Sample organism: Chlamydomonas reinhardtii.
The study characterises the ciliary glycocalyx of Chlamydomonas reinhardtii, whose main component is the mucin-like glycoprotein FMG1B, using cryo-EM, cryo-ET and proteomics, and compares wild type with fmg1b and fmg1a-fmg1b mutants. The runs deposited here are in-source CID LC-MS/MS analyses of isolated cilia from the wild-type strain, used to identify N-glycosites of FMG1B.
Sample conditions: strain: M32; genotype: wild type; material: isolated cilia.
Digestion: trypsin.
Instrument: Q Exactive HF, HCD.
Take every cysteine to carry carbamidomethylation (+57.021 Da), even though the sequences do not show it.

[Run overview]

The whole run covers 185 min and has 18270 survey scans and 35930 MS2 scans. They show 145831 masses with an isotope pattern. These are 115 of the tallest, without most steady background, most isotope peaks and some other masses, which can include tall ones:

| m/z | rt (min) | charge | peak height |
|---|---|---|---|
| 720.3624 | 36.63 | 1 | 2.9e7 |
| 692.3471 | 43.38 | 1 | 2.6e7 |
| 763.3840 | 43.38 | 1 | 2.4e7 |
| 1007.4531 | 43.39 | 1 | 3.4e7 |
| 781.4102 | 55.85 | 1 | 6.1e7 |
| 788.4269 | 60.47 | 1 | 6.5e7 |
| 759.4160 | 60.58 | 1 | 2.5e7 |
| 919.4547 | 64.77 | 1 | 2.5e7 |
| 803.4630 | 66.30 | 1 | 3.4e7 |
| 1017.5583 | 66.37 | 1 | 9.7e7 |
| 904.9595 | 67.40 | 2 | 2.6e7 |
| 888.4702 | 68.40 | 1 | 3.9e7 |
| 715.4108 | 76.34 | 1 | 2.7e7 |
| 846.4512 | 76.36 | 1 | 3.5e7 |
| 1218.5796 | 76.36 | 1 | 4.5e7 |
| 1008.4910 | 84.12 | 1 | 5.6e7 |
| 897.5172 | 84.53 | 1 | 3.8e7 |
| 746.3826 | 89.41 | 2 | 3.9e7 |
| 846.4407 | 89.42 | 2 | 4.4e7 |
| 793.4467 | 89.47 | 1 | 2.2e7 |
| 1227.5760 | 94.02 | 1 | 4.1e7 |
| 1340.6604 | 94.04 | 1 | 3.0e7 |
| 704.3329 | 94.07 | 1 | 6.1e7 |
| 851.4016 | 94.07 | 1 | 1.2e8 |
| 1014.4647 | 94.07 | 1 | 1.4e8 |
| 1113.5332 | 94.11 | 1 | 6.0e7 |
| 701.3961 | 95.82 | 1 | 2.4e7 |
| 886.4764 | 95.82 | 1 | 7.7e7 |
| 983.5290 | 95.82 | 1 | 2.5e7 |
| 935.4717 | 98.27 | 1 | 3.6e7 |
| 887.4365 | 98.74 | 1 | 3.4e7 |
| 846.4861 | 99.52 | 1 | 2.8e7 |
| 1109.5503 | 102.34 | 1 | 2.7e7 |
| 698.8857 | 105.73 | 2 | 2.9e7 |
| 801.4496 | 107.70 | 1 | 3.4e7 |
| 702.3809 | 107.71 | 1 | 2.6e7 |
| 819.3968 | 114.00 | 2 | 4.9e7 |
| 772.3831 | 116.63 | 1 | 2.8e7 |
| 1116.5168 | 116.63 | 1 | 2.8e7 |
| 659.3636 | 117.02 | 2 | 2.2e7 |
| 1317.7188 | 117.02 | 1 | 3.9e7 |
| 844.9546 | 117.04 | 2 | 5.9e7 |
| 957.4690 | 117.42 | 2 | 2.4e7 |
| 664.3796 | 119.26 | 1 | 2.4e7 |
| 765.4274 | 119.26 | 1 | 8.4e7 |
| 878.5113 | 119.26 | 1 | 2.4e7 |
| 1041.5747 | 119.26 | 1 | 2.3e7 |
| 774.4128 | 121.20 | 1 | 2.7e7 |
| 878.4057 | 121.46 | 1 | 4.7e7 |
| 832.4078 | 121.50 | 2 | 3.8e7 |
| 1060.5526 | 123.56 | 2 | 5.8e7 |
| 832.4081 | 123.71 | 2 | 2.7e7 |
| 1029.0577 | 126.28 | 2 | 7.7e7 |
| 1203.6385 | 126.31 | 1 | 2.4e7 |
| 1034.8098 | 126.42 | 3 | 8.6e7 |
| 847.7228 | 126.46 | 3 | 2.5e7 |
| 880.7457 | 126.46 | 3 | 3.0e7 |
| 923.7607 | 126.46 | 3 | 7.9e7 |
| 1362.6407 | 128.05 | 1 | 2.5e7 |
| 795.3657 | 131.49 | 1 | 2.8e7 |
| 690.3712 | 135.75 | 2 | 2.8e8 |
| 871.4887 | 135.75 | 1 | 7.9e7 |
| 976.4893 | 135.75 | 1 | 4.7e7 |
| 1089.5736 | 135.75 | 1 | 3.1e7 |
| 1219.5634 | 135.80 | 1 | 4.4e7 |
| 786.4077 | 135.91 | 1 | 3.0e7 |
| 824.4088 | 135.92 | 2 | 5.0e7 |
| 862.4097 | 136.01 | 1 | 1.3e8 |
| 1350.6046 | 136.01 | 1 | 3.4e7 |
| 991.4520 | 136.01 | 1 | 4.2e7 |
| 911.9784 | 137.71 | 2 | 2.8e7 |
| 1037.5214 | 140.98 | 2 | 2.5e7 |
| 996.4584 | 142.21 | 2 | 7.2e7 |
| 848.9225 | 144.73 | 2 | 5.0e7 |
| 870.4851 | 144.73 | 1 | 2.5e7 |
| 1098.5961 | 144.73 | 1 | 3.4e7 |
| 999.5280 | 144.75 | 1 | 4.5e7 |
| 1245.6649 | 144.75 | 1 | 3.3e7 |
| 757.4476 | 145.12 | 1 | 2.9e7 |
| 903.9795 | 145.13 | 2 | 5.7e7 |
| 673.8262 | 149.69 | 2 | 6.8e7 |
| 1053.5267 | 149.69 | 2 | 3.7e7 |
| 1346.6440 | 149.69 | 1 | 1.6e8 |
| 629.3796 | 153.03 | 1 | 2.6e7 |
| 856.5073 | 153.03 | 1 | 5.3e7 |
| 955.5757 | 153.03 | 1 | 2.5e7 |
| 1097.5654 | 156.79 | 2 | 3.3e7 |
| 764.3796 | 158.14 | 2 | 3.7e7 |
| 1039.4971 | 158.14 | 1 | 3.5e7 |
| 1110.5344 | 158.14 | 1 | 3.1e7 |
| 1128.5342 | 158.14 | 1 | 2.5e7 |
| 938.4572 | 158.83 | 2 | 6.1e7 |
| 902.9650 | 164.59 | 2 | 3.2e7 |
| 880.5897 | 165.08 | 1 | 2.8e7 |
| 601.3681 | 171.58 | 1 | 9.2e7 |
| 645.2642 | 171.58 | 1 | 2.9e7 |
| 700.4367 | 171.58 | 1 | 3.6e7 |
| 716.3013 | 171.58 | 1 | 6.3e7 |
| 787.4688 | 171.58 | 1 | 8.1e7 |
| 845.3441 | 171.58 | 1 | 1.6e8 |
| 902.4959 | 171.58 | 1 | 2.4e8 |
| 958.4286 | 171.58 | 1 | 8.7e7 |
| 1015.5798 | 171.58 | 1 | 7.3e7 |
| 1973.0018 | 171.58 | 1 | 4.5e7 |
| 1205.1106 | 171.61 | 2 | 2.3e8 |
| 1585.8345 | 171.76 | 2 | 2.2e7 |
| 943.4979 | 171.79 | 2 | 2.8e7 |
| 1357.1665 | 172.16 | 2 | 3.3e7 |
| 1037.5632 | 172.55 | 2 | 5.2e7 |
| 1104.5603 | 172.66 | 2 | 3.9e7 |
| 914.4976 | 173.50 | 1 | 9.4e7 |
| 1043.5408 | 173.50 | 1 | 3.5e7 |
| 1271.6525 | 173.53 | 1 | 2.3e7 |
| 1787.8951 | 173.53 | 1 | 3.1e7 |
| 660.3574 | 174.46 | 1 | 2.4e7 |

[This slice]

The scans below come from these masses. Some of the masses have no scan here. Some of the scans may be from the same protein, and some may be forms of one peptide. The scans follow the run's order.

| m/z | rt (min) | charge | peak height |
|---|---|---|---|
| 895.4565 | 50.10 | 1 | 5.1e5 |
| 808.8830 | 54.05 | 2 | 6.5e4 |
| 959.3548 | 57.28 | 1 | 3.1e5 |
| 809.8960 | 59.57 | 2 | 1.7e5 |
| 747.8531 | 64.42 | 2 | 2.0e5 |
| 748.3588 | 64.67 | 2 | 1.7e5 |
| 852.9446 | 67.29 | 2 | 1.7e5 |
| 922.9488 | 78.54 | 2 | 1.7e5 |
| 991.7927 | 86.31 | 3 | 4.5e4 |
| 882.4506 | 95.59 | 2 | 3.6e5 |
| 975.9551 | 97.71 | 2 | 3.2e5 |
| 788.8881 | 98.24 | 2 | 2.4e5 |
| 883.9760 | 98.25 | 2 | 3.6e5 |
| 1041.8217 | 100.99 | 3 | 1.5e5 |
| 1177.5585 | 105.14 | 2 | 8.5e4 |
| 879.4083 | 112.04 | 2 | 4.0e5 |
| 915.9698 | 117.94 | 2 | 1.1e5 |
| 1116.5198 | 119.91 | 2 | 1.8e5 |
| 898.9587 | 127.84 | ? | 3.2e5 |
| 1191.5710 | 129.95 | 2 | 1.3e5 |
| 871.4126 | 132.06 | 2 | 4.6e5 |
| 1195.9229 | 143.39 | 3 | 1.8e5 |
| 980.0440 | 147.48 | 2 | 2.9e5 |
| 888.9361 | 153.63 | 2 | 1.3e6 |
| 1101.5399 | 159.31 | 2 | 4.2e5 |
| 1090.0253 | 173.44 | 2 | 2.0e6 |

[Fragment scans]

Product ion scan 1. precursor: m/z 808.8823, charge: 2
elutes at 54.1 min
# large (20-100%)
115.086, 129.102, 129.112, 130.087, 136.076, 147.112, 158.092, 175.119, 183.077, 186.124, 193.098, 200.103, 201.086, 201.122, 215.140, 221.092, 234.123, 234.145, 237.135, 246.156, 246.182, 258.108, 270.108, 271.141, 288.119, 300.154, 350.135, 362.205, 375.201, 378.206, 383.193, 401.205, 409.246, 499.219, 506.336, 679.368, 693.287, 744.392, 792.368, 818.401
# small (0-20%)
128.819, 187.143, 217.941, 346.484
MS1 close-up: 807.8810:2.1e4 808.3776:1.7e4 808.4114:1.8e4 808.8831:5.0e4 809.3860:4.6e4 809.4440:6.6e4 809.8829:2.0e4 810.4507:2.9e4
Ranked matches:
1. AQAEAQEAAATEAEAR [favoured]
From: Protein kinase domain-containing protein (CHLRE_03g164250v5, A0A2K3DWM0), if the peptide is right
Identified fragments:
ion	m/z
y1	175.119
y2	246.156
y3	375.201
y8	818.401
b2	200.103
b3	271.141
y1-NH3	158.092
b2-NH3	183.077
Imm-R	129.112

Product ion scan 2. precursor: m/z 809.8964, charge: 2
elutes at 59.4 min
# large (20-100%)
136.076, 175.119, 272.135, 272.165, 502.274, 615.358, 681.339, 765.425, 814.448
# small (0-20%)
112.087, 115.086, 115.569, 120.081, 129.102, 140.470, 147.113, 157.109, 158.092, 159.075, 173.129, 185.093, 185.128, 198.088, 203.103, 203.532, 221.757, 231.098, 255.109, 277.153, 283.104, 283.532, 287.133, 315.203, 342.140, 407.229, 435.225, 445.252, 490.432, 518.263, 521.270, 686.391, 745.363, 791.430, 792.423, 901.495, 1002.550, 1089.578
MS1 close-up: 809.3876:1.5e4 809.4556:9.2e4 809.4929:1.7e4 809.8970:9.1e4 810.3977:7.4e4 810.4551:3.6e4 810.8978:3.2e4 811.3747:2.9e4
Ranked matches:
1. TEGGGGASTSGAALGGVGGR [secure]
From: EML-like second beta-propeller domain-containing protein (CHLRE_06g303400v5, A0A2K3DR49)
Identified fragments:
ion	m/z
y1	175.119
y5	445.252
y6	502.274
y7	615.358
y8	686.391
y10	814.448
y11	901.495
y12	1002.550
y13	1089.578
b2	231.098
y1-H2O	157.109
y1-NH3	158.092
y3-NH3	272.135
a2	203.103
int. SGAA	287.133
Imm-R-NH3	112.087

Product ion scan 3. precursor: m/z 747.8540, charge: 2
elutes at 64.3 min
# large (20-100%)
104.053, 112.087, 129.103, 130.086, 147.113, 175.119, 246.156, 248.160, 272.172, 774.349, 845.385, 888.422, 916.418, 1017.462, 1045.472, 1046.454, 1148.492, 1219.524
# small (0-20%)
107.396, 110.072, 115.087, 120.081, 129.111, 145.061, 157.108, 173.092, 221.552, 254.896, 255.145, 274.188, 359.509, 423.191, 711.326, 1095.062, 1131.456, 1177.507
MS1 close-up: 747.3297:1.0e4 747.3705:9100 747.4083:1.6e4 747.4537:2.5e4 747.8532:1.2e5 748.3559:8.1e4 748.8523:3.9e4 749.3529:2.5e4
Ranked matches:
1. RIMEEDAAEMATK [secure]
From: Meiosis-specific nuclear structural protein 1 (CHLRE_17g737100v5, A0A2K3CRG7)
Identified fragments:
ion	m/z
y1	147.113
y2	248.160
b6	774.349
b7	845.385
b7++	423.191
b8	916.418
b9	1045.472
y1-H2O	129.103
y1-NH3	130.086
a8	888.422
a9	1017.462
int. AT	173.092
Imm-M	104.053
Imm-R-NH3	112.087

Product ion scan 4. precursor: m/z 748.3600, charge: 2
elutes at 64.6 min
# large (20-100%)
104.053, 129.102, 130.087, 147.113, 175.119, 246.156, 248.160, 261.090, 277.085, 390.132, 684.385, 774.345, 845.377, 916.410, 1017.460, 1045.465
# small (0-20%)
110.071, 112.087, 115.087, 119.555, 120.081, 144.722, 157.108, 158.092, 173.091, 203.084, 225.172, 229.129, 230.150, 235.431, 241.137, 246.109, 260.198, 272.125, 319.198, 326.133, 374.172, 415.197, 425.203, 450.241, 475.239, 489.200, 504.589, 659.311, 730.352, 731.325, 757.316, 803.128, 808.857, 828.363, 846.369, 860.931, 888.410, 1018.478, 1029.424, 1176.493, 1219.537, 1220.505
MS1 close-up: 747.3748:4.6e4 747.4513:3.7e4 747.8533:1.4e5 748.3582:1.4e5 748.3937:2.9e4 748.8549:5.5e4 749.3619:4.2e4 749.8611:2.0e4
Ranked matches:
1. RIMEEDAAEMATK as its M+1 isotope [secure]
From: Meiosis-specific nuclear structural protein 1 (CHLRE_17g737100v5, A0A2K3CRG7)
Identified fragments:
ion	m/z
y1	147.113
y2	248.160
y3	319.198
y4	450.241
b5	659.311
b6	774.345
b7	845.377
b8	916.410
b9	1045.465
b10	1176.493
y1-H2O	129.102
y1-NH3	130.087
y2-H2O	230.150
b6-NH3	757.316
b7-NH3	828.363
a9	1017.460
int. AAE	272.125
int. IME	374.172
int. MEE	390.132
Imm-M	104.053
Imm-R-NH3	112.087

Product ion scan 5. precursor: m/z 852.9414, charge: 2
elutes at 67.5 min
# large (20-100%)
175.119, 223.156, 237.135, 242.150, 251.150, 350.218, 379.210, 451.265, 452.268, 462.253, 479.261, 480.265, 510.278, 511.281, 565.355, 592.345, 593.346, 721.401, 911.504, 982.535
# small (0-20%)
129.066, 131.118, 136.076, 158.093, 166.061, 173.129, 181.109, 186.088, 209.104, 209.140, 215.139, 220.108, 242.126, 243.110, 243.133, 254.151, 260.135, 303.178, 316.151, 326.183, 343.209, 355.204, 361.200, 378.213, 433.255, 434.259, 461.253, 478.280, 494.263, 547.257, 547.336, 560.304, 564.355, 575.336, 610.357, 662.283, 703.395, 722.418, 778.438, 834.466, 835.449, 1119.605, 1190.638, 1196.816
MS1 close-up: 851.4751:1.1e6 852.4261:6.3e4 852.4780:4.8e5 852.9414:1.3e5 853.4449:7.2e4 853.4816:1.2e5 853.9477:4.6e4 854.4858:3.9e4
Ranked matches:
1. SDLQAAHAGGGAAALAPAR [probable]
From: Protein kinase domain-containing protein (CHLRE_03g164250v5, A0A2K3DWM0)
Identified fragments:
ion	m/z
y1	175.119
y3	343.209
y11	911.504
y12	982.535
y13	1119.605
y13++	560.304
y14	1190.638
b3	316.151
y1-NH3	158.093
y3-NH3	326.183

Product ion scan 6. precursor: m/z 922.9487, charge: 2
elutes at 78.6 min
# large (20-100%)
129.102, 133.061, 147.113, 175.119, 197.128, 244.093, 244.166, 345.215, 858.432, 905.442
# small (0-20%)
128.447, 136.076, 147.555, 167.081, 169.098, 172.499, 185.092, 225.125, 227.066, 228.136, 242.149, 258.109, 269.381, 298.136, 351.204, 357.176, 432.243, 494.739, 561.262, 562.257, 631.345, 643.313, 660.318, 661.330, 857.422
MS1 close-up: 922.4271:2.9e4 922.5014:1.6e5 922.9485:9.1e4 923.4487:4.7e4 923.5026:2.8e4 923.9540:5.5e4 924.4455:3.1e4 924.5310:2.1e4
Ranked matches:
1. DQLTEEQLQEAGASPTK [probable]
From: EML-like second beta-propeller domain-containing protein (CHLRE_06g303400v5, A0A2K3DR49)
Identified fragments:
ion	m/z
y1	147.113
y3	345.215
y4	432.243
y7	631.345
b2	244.093
b3	357.176
y1-H2O	129.102
b2-NH3	227.066
int. EAG	258.109

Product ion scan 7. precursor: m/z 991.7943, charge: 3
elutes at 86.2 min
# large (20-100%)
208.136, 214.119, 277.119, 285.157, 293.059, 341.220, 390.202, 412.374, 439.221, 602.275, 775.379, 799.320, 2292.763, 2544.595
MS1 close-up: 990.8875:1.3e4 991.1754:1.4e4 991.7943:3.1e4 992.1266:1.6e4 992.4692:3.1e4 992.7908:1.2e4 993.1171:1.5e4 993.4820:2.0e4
Ranked matches:
1. AAAAAAAAAEGAADADAGGHDAASDLASGPPSHR as its M+2 isotope [uncertain]
From: Flagellar associated protein (CHLRE_02g077600v5, A0A2K3E0D7), if the peptide is right
Identified fragments:
ion	m/z
b3	214.119
b4	285.157

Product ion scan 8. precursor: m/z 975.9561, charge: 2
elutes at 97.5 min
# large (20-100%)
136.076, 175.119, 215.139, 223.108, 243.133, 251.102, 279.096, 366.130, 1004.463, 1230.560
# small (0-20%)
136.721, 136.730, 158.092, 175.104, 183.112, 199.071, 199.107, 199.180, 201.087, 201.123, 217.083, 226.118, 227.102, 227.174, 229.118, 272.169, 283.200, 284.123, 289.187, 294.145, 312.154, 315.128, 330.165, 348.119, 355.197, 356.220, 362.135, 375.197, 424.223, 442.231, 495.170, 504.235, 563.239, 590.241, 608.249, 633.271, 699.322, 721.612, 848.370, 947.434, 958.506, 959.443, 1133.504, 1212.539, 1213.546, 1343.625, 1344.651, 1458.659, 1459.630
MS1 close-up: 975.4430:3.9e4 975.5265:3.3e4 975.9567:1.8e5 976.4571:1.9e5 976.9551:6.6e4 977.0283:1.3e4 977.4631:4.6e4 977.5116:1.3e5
Ranked matches:
1. LESYDLPEGVSQEEAER [secure]
From: Protein kinase domain-containing protein (CHLRE_03g164250v5, A0A2K3DWM0)
Identified fragments:
ion	m/z
y1	175.119
y3	375.197
y4	504.235
y7	848.370
y10	1133.504
y11	1230.560
y12	1343.625
y13	1458.659
b2	243.133
b3	330.165
b5	608.249
b8	947.434
b9	1004.463
y1-NH3	158.092
y11-H2O	1212.539
y11-NH3	1213.546
b3-H2O	312.154
b5-H2O	590.241
a2	215.139
int. ES-H2O	199.071
int. PE-CO	199.107
int. EA	201.087
int. DL-CO	201.123
int. ES	217.083
int. SY-CO	223.108
int. PE	227.102
int. DL	229.118
int. SY	251.102
int. YD	279.096
int. PEG	284.123
int. SYD-H2O	348.119
int. SYD	366.130
int. ESYD	495.170
Imm-Y	136.076

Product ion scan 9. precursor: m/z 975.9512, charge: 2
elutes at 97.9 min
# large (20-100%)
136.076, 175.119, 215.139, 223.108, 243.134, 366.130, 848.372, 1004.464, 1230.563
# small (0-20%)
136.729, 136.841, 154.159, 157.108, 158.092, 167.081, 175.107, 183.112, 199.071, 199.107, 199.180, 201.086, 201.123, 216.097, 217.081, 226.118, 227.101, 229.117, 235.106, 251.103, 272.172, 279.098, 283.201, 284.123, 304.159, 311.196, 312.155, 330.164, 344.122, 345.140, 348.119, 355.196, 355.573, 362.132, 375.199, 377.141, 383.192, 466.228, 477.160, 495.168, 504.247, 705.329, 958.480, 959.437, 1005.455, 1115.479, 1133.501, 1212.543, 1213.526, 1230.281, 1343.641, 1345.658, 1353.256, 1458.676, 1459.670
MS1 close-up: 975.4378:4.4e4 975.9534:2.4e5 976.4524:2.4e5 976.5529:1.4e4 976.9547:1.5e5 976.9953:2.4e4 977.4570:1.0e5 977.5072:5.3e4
Same precursor as scan 8 and at about the same time. Recurring here: that scan's y1, y3, y4, y7, y10, y11, y12 and y13.
Ranked matches:
1. LESYDLPEGVSQEEAER [secure]
From: Protein kinase domain-containing protein (CHLRE_03g164250v5, A0A2K3DWM0)
Identified fragments:
ion	m/z
y1	175.119
y2	304.159
y3	375.199
y4	504.247
y7	848.372
y10	1133.501
y11	1230.563
y12	1343.641
y13	1458.676
b2	243.134
b3	330.164
b9	1004.464
y1-H2O	157.108
y1-NH3	158.092
y10-H2O	1115.479
y11-H2O	1212.543
y11-NH3	1213.526
b3-H2O	312.155
a2	215.139
int. ES-H2O	199.071
int. PE-CO	199.107
int. EA	201.086
int. DL-CO	201.123
int. SQ	216.097
int. ES	217.081
int. SY-CO	223.108
int. PE	227.101
int. DL	229.117
int. SY	251.103
int. YD	279.098
int. PEG	284.123
int. SQE	345.140
int. SYD-H2O	348.119
int. SYD	366.130
int. PEGV	383.192
Imm-Y	136.076
y13 13C	1459.670

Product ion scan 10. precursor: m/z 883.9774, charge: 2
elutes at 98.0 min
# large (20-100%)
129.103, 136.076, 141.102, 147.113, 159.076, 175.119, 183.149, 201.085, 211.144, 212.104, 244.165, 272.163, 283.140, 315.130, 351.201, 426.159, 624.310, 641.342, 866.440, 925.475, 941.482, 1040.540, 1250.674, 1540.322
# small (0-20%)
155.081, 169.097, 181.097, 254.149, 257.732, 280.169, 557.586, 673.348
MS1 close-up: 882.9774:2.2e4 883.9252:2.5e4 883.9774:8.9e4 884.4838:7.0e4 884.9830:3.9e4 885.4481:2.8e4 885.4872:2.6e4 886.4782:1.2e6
Ranked matches:
1. SALASSPLVGATAPGSGPAR [probable]
From: Protein kinase domain-containing protein (CHLRE_03g164250v5, A0A2K3DWM0)
Identified fragments:
ion	m/z
y1	175.119
y7	641.342
y11	941.482
y12	1040.540
y14	1250.674
b2	159.076
b3	272.163
y7-NH3	624.310
y10-H2O	866.440
b3-H2O	254.149
a3	244.165
int. AP-CO	141.102
int. PG	155.081
int. AP	169.097
int. PL-CO	183.149
int. PL	211.144

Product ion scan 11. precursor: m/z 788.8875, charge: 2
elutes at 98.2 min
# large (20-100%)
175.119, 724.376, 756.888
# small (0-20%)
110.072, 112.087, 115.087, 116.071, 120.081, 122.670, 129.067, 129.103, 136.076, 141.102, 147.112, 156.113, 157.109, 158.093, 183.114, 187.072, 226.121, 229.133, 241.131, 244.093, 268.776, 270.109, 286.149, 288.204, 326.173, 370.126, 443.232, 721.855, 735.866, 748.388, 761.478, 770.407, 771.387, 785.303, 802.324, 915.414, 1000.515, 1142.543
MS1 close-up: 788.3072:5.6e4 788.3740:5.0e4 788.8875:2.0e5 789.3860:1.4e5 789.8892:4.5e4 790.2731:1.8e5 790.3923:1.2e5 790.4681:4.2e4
Ranked matches:
1. REEEEELINM(ox)LR [secure]
From: Meiosis-specific nuclear structural protein 1 (CHLRE_17g737100v5, A0A2K3CRG7)
Identified fragments:
ion	m/z
y1	175.119
y2	288.204
b2	286.149
b6	802.324
b7	915.414
b9	1142.543
y1-H2O	157.109
y1-NH3	158.093
b6-NH3	785.303
parent-CH4SO++	756.888
Imm-R-NH3	112.087

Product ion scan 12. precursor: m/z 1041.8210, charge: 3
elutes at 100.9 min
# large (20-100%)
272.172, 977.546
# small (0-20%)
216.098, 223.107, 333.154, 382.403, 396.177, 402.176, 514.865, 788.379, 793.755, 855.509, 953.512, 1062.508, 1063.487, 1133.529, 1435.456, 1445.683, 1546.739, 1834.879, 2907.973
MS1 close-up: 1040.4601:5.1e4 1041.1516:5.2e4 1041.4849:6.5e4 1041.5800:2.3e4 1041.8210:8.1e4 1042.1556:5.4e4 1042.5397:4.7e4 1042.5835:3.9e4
Ranked matches:
1. GASYPVPAASSYHTWTGPSAAGGGGGAGAGTGSTR as its M+2 isotope [uncertain]
From: Protein kinase domain-containing protein (CHLRE_03g164250v5, A0A2K3DWM0), if the peptide is right
Identified fragments:
ion	m/z
y14	1062.508
y15	1133.529
y19	1445.683
y20	1546.739
b3	216.098
b15++	788.379

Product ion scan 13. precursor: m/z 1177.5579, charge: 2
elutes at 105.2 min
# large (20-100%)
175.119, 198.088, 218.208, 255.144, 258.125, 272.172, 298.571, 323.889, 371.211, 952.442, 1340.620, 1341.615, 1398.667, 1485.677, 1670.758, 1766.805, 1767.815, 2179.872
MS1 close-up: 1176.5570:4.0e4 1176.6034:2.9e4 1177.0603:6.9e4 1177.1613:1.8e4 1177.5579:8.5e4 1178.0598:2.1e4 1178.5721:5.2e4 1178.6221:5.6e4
Ranked matches:
1. LAWAGSPGGASGPGYAATSGYGGSPR as its M+2 isotope [uncertain]
From: Protein kinase domain-containing protein (CHLRE_03g164250v5, A0A2K3DWM0), if the peptide is right
Identified fragments:
ion	m/z
y1	175.119
y2	272.172
y10	952.442
y14	1340.620
y20	1766.805
b3	371.211
y2-NH3	255.144
y14 13C	1341.615
y20 13C	1767.815

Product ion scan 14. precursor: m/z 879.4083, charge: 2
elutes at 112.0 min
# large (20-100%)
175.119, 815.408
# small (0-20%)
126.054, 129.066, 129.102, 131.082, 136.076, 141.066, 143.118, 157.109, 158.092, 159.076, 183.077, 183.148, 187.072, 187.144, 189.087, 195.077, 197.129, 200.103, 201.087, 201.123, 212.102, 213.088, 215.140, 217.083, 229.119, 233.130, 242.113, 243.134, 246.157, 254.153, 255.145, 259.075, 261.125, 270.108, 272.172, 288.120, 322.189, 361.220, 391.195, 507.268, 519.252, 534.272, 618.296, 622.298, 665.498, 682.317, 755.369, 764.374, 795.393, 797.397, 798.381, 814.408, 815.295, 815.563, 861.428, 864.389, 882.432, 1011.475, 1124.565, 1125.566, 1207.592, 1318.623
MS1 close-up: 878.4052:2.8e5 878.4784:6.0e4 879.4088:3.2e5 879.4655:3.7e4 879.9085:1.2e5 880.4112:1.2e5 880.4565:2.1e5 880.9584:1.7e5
Ranked matches:
1. ASEAQM(ox)LESLYQSER [secure]
From: Meiosis-specific nuclear structural protein 1 (CHLRE_17g737100v5, A0A2K3CRG7)
Identified fragments:
ion	m/z
y1	175.119
y3	391.195
y4	519.252
y5	682.317
y6	795.393
y7	882.432
y8	1011.475
y9	1124.565
b2	159.076
b3	288.120
y1-H2O	157.109
y1-NH3	158.092
y10-CH4SO	1207.592
b2-H2O	141.066
b3-H2O	270.108
a2	131.082
Imm-Y	136.076
y9 13C	1125.566

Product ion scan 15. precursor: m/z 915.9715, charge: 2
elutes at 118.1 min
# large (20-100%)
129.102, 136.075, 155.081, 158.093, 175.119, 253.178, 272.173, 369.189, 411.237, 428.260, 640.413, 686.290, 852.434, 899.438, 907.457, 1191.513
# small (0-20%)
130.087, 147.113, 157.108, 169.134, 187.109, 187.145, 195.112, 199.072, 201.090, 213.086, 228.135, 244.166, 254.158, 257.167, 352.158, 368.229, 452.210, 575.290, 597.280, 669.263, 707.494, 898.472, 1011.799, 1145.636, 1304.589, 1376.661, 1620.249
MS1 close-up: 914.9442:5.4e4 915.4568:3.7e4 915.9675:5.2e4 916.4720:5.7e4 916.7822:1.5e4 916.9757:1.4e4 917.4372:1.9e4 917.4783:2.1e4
Ranked matches:
1. RPDAMDVQYDLVPGVR [probable]
From: Protein kinase domain-containing protein (CHLRE_03g164250v5, A0A2K3DWM0)
Identified fragments:
ion	m/z
y1	175.119
y4	428.260
y6	640.413
y10	1145.636
b2	254.158
b3	369.189
b6	686.290
b10	1191.513
b11	1304.589
y1-H2O	157.108
y1-NH3	158.093
y4-NH3	411.237
b3-NH3	352.158
b6-NH3	669.263
parent-NH3++	907.457
int. PG	155.081
int. PD	213.086
int. VQ	228.135
Imm-Y	136.075

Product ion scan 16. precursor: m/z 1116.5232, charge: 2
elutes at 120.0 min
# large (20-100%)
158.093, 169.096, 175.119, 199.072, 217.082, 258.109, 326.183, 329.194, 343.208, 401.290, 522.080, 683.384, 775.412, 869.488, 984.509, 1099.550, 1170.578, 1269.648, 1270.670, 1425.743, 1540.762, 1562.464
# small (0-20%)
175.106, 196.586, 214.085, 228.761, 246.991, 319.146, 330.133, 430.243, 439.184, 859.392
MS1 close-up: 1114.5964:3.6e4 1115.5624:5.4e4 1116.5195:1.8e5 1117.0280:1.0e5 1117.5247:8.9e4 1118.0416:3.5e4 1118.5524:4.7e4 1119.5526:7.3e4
Ranked matches:
1. DTAGEAFDGVVADDVSPGVSPAR [secure]
From: Flagellar associated protein (CHLRE_02g077600v5, A0A2K3E0D7)
Identified fragments:
ion	m/z
y1	175.119
y3	343.208
y4	430.243
y7	683.384
y9	869.488
y10	984.509
y11	1099.550
y12	1170.578
y13	1269.648
y15	1425.743
y16	1540.762
b2	217.082
y1-NH3	158.093
y3-NH3	326.183
b2-H2O	199.072
int. PA	169.096
int. AGE	258.109
int. DDV	330.133

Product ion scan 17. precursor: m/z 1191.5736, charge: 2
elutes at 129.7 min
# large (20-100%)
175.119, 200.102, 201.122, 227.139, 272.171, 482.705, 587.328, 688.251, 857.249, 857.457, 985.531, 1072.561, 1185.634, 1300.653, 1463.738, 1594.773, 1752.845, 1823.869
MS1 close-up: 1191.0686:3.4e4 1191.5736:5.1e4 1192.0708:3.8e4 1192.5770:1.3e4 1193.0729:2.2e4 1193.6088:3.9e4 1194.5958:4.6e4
Ranked matches:
1. SLGGDGAAASMYDLSGAGAAAAAAAQR as its M+1 isotope [probable]
From: Flagellar associated protein (CHLRE_02g077600v5, A0A2K3E0D7)
Identified fragments:
ion	m/z
y1	175.119
y6	587.328
y10	857.457
y12	985.531
y13	1072.561
y14	1185.634
y15	1300.653
y16	1463.738
y17	1594.773
y19	1752.845
y20	1823.869
b2	201.122
int. AQ	200.102

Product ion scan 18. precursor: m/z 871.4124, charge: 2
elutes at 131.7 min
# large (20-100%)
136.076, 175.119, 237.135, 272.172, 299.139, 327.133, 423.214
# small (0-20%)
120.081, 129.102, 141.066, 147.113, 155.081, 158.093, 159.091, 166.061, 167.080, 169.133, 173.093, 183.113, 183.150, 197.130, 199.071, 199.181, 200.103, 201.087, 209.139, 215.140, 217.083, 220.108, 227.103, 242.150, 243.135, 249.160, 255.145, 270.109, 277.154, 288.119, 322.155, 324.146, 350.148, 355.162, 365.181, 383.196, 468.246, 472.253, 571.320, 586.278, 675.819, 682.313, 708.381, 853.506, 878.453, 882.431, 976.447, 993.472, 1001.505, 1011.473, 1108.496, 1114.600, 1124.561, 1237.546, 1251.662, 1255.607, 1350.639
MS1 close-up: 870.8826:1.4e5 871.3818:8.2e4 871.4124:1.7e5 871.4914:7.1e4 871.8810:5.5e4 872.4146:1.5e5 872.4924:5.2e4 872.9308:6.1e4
Relative to scan 14, this peptide measures about 15.99 Da lighter. Shared peaks include scan 14's b3, y1, y5, y7, y8 and y9.
Ranked matches:
1. ASEAQMLESLYQSER [secure]
From: Meiosis-specific nuclear structural protein 1 (CHLRE_17g737100v5, A0A2K3CRG7)
Identified fragments:
ion	m/z
y1	175.119
y5	682.313
y7	882.431
y8	1011.473
y9	1124.561
y10	1255.607
b3	288.119
y1-NH3	158.093
y8-H2O	993.472
b2-H2O	141.066
b3-H2O	270.109
Imm-Y	136.076

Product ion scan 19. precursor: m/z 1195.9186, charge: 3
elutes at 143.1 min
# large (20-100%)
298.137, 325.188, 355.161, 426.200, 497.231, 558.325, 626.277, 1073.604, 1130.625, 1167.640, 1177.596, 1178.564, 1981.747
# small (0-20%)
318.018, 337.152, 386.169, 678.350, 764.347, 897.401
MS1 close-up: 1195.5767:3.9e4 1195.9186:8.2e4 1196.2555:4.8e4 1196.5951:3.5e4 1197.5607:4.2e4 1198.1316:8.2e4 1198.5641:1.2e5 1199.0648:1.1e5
Ranked matches:
1. EAAPAGEAAEPAVESTATAEEATSAAAGPASFLPAGVSK as its M+1 isotope [uncertain]
From: Protein kinase domain-containing protein (CHLRE_03g164250v5, A0A2K3DWM0), if the peptide is right
Identified fragments:
ion	m/z
y6	558.325
y11	1073.604
y12	1130.625
b6	497.231
b7	626.277
b10	897.401
int. PAGV	325.188
int. PAGE	355.161
int. PAGEA	426.200

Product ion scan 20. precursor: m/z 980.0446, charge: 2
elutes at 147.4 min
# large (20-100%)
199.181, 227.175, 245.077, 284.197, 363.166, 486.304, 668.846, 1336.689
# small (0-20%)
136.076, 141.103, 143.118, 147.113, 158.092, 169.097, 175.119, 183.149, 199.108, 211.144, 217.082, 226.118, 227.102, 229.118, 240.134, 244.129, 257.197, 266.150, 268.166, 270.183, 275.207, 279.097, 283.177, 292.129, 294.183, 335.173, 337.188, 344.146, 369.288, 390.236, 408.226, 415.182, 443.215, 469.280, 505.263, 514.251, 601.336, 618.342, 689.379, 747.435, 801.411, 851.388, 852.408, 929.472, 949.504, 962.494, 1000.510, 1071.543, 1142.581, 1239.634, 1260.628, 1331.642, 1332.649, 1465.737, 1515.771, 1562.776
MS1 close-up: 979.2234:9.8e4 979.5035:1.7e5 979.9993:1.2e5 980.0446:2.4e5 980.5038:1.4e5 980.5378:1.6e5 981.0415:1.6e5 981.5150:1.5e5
Ranked matches:
1. LLGLPEPPAAAGAAEDPLTR [probable]
From: Flagellar associated protein (CHLRE_02g077600v5, A0A2K3E0D7)
Identified fragments:
ion	m/z
y1	175.119
y4	486.304
y5	601.336
y7	801.411
y9	929.472
y10	1000.510
y11	1071.543
y12	1142.581
y13	1239.634
y14	1336.689
y14++	668.846
y15	1465.737
y16	1562.776
b2	227.175
b3	284.197
y1-NH3	158.092
y4-NH3	469.280
a2	199.181
int. PA-CO	141.103
int. PA	169.097
int. LP-CO	183.149
int. PE-CO	199.108
int. LP	211.144
int. ED-CO	217.082
int. PE	227.102
int. PAA	240.134
int. ED	245.077
int. PPA	266.150
int. GLP	268.166
int. PPAA	337.188
int. PPAAA	408.226

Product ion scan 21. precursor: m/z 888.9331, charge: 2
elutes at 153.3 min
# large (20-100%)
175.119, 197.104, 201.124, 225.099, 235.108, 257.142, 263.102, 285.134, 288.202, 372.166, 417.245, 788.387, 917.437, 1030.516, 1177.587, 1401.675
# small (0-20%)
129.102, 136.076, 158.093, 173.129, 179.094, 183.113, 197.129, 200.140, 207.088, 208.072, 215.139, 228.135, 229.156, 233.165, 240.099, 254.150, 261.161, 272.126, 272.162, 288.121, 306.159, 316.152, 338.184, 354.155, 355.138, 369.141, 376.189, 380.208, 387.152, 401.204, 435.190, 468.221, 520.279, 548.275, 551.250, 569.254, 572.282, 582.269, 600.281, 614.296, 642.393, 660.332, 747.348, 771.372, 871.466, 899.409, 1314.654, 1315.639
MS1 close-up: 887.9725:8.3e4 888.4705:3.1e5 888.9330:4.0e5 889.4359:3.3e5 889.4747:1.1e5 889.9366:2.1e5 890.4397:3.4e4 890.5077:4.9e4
Ranked matches:
1. DFISHFLEQQDELR [secure]
From: Meiosis-specific nuclear structural protein 1 (CHLRE_17g737100v5, A0A2K3CRG7)
Identified fragments:
ion	m/z
y1	175.119
y2	288.202
y3	417.245
y5	660.332
y6	788.387
y7	917.437
y8	1030.516
y9	1177.587
y10	1314.654
y11	1401.675
b2	263.102
b3	376.189
b5	600.281
b6	747.348
y1-NH3	158.093
y6-NH3	771.372
y7-H2O	899.409
b5-H2O	582.269
b10-H2O++	614.296
a2	235.108
a5	572.282
int. IS-CO	173.129
int. IS-H2O	183.113
int. SH-CO	197.104
int. IS	201.124
int. SH-H2O	207.088
int. SH	225.099
int. FI-CO	233.165
int. HF-CO	257.142
int. FI	261.161
int. HF	285.134
int. ISH	338.184
int. SHF-H2O	354.155
int. SHF	372.166

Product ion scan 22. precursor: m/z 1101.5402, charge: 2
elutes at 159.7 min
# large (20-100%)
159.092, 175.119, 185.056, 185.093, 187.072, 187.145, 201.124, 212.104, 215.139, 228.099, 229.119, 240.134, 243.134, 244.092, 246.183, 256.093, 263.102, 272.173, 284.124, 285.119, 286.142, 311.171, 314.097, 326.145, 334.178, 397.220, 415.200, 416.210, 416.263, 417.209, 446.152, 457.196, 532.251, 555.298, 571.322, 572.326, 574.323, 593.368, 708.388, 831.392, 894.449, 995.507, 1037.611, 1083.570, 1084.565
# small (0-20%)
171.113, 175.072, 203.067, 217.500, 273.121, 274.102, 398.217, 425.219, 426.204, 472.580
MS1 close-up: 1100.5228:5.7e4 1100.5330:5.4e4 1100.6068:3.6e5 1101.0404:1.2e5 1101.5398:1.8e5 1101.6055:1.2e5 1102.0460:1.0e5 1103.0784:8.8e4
Ranked matches:
1. DSADGISGAGYLVTADDFSLVK as its M+1 isotope [probable]
From: EML-like second beta-propeller domain-containing protein (CHLRE_06g303400v5, A0A2K3DR49)
Identified fragments:
ion	m/z
y2	246.183
y5	593.368
y6	708.388
y8	894.449
y9	995.507
b2	203.067
b3	274.102
b5	446.152
b2-H2O	185.056
b3-H2O	256.093
a2	175.072

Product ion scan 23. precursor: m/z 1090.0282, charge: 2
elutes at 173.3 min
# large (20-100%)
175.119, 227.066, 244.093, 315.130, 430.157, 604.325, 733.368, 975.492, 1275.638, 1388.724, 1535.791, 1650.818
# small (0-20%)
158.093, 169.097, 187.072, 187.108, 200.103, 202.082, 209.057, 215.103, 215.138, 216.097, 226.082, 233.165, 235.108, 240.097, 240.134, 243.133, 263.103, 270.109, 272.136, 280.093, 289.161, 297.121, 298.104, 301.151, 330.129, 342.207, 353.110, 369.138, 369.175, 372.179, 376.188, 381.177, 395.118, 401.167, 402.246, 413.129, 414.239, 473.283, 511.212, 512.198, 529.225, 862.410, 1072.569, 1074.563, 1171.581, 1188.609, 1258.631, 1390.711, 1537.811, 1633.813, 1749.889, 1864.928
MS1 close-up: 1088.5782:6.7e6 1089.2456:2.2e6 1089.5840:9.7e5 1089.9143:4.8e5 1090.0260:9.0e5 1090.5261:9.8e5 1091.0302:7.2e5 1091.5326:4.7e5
Ranked matches:
1. DQADVDFISNVLEEMALNR [secure]
From: Meiosis-specific nuclear structural protein 1 (CHLRE_17g737100v5, A0A2K3CRG7)
Identified fragments:
ion	m/z
y1	175.119
y2	289.161
y3	402.246
y4	473.283
y5	604.325
y6	733.368
y7	862.410
y8	975.492
y9	1074.563
y10	1188.609
y11	1275.638
y12	1388.724
y13	1535.791
y14	1650.818
y15	1749.889
y16	1864.928
b2	244.093
b3	315.130
b4	430.157
b5	529.225
y1-NH3	158.093
y2-NH3	272.136
y10-NH3	1171.581
b2-H2O	226.082
b2-NH3	227.066
b3-H2O	297.121
b3-NH3	298.104
b4-NH3	413.129
b5-H2O	511.212
b5-NH3	512.198
a2	216.097
int. AD	187.072
int. DV-CO	187.108
int. QA	200.103
int. SN	202.082
int. DV	215.103
int. LE-CO	215.138
int. DF-CO	235.108
int. LE	243.133
int. DF	263.103
int. SNV	301.151
int. DVD	330.129
int. LEE	372.179
int. DFI	376.188
int. ADVD	401.167
int. ISNV	414.239

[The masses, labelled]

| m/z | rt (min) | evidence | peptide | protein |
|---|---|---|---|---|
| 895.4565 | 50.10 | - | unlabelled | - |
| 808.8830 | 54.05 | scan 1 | AQAEAQEAAATEAEAR (uncertain) | Protein kinase domain-containing protein (A0A2K3DWM0), if the peptide is right |
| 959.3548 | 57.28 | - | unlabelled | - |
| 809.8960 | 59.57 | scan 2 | TEGGGGASTSGAALGGVGGR | EML-like second beta-propeller domain-containing protein (A0A2K3DR49) |
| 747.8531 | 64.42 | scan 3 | RIMEEDAAEMATK | Meiosis-specific nuclear structural protein 1 (A0A2K3CRG7) |
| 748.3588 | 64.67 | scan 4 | RIMEEDAAEMATK as its M+1 isotope | Meiosis-specific nuclear structural protein 1 (A0A2K3CRG7) |
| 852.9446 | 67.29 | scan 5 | SDLQAAHAGGGAAALAPAR | Protein kinase domain-containing protein (A0A2K3DWM0) |
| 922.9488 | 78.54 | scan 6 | DQLTEEQLQEAGASPTK | EML-like second beta-propeller domain-containing protein (A0A2K3DR49) |
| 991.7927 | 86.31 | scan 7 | AAAAAAAAAEGAADADAGGHDAASDLASGPPSHR as its M+2 isotope (uncertain) | Flagellar associated protein (A0A2K3E0D7), if the peptide is right |
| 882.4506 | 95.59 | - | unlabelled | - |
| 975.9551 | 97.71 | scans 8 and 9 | LESYDLPEGVSQEEAER | Protein kinase domain-containing protein (A0A2K3DWM0) |
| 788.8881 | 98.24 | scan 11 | REEEEELINM(ox)LR | Meiosis-specific nuclear structural protein 1 (A0A2K3CRG7) |
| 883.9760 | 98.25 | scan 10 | SALASSPLVGATAPGSGPAR | Protein kinase domain-containing protein (A0A2K3DWM0) |
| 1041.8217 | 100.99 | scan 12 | GASYPVPAASSYHTWTGPSAAGGGGGAGAGTGSTR as its M+2 isotope (uncertain) | Protein kinase domain-containing protein (A0A2K3DWM0), if the peptide is right |
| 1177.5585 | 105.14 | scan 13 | LAWAGSPGGASGPGYAATSGYGGSPR as its M+2 isotope (uncertain) | Protein kinase domain-containing protein (A0A2K3DWM0), if the peptide is right |
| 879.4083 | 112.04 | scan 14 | ASEAQM(ox)LESLYQSER | Meiosis-specific nuclear structural protein 1 (A0A2K3CRG7) |
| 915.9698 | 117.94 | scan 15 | RPDAMDVQYDLVPGVR | Protein kinase domain-containing protein (A0A2K3DWM0) |
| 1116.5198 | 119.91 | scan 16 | DTAGEAFDGVVADDVSPGVSPAR | Flagellar associated protein (A0A2K3E0D7) |
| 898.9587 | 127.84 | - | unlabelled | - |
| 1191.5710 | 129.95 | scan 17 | SLGGDGAAASMYDLSGAGAAAAAAAQR as its M+1 isotope | Flagellar associated protein (A0A2K3E0D7) |
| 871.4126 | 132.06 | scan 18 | ASEAQMLESLYQSER | Meiosis-specific nuclear structural protein 1 (A0A2K3CRG7) |
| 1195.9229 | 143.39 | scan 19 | EAAPAGEAAEPAVESTATAEEATSAAAGPASFLPAGVSK as its M+1 isotope (uncertain) | Protein kinase domain-containing protein (A0A2K3DWM0), if the peptide is right |
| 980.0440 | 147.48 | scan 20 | LLGLPEPPAAAGAAEDPLTR | Flagellar associated protein (A0A2K3E0D7) |
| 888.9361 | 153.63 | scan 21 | DFISHFLEQQDELR | Meiosis-specific nuclear structural protein 1 (A0A2K3CRG7) |
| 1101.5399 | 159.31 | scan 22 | DSADGISGAGYLVTADDFSLVK as its M+1 isotope | EML-like second beta-propeller domain-containing protein (A0A2K3DR49) |
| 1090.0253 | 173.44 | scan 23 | DQADVDFISNVLEEMALNR | Meiosis-specific nuclear structural protein 1 (A0A2K3CRG7) |

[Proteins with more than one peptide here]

- Scans 2, 6 and 22: 3 peptides of EML-like second beta-propeller domain-containing protein (CHLRE_06g303400v5, A0A2K3DR49). These scans cover residues 1378-1399, 1562-1578 and 1690-1709 of its 1749 residues.
- Scans 3, 4, 11, 14, 18, 21 and 23: 5 peptides of Meiosis-specific nuclear structural protein 1 (CHLRE_17g737100v5, A0A2K3CRG7). These scans cover residues 75-89, 233-245, 254-267, 324-335 and 480-498 of its 505 residues.
- Scans 5, 8, 9, 10 and 15: 4 peptides of Protein kinase domain-containing protein (CHLRE_03g164250v5, A0A2K3DWM0). These scans cover residues 214-229, 472-490, 1202-1218 and 1923-1942 of its 2094 residues. Scans 1, 12, 13 and 19 may belong here too.
- Scans 16, 17 and 20: 3 peptides of Flagellar associated protein (CHLRE_02g077600v5, A0A2K3E0D7). These scans cover residues 65-87, 1495-1514 and 1859-1885 of its 1939 residues. Scan 7 may belong here too.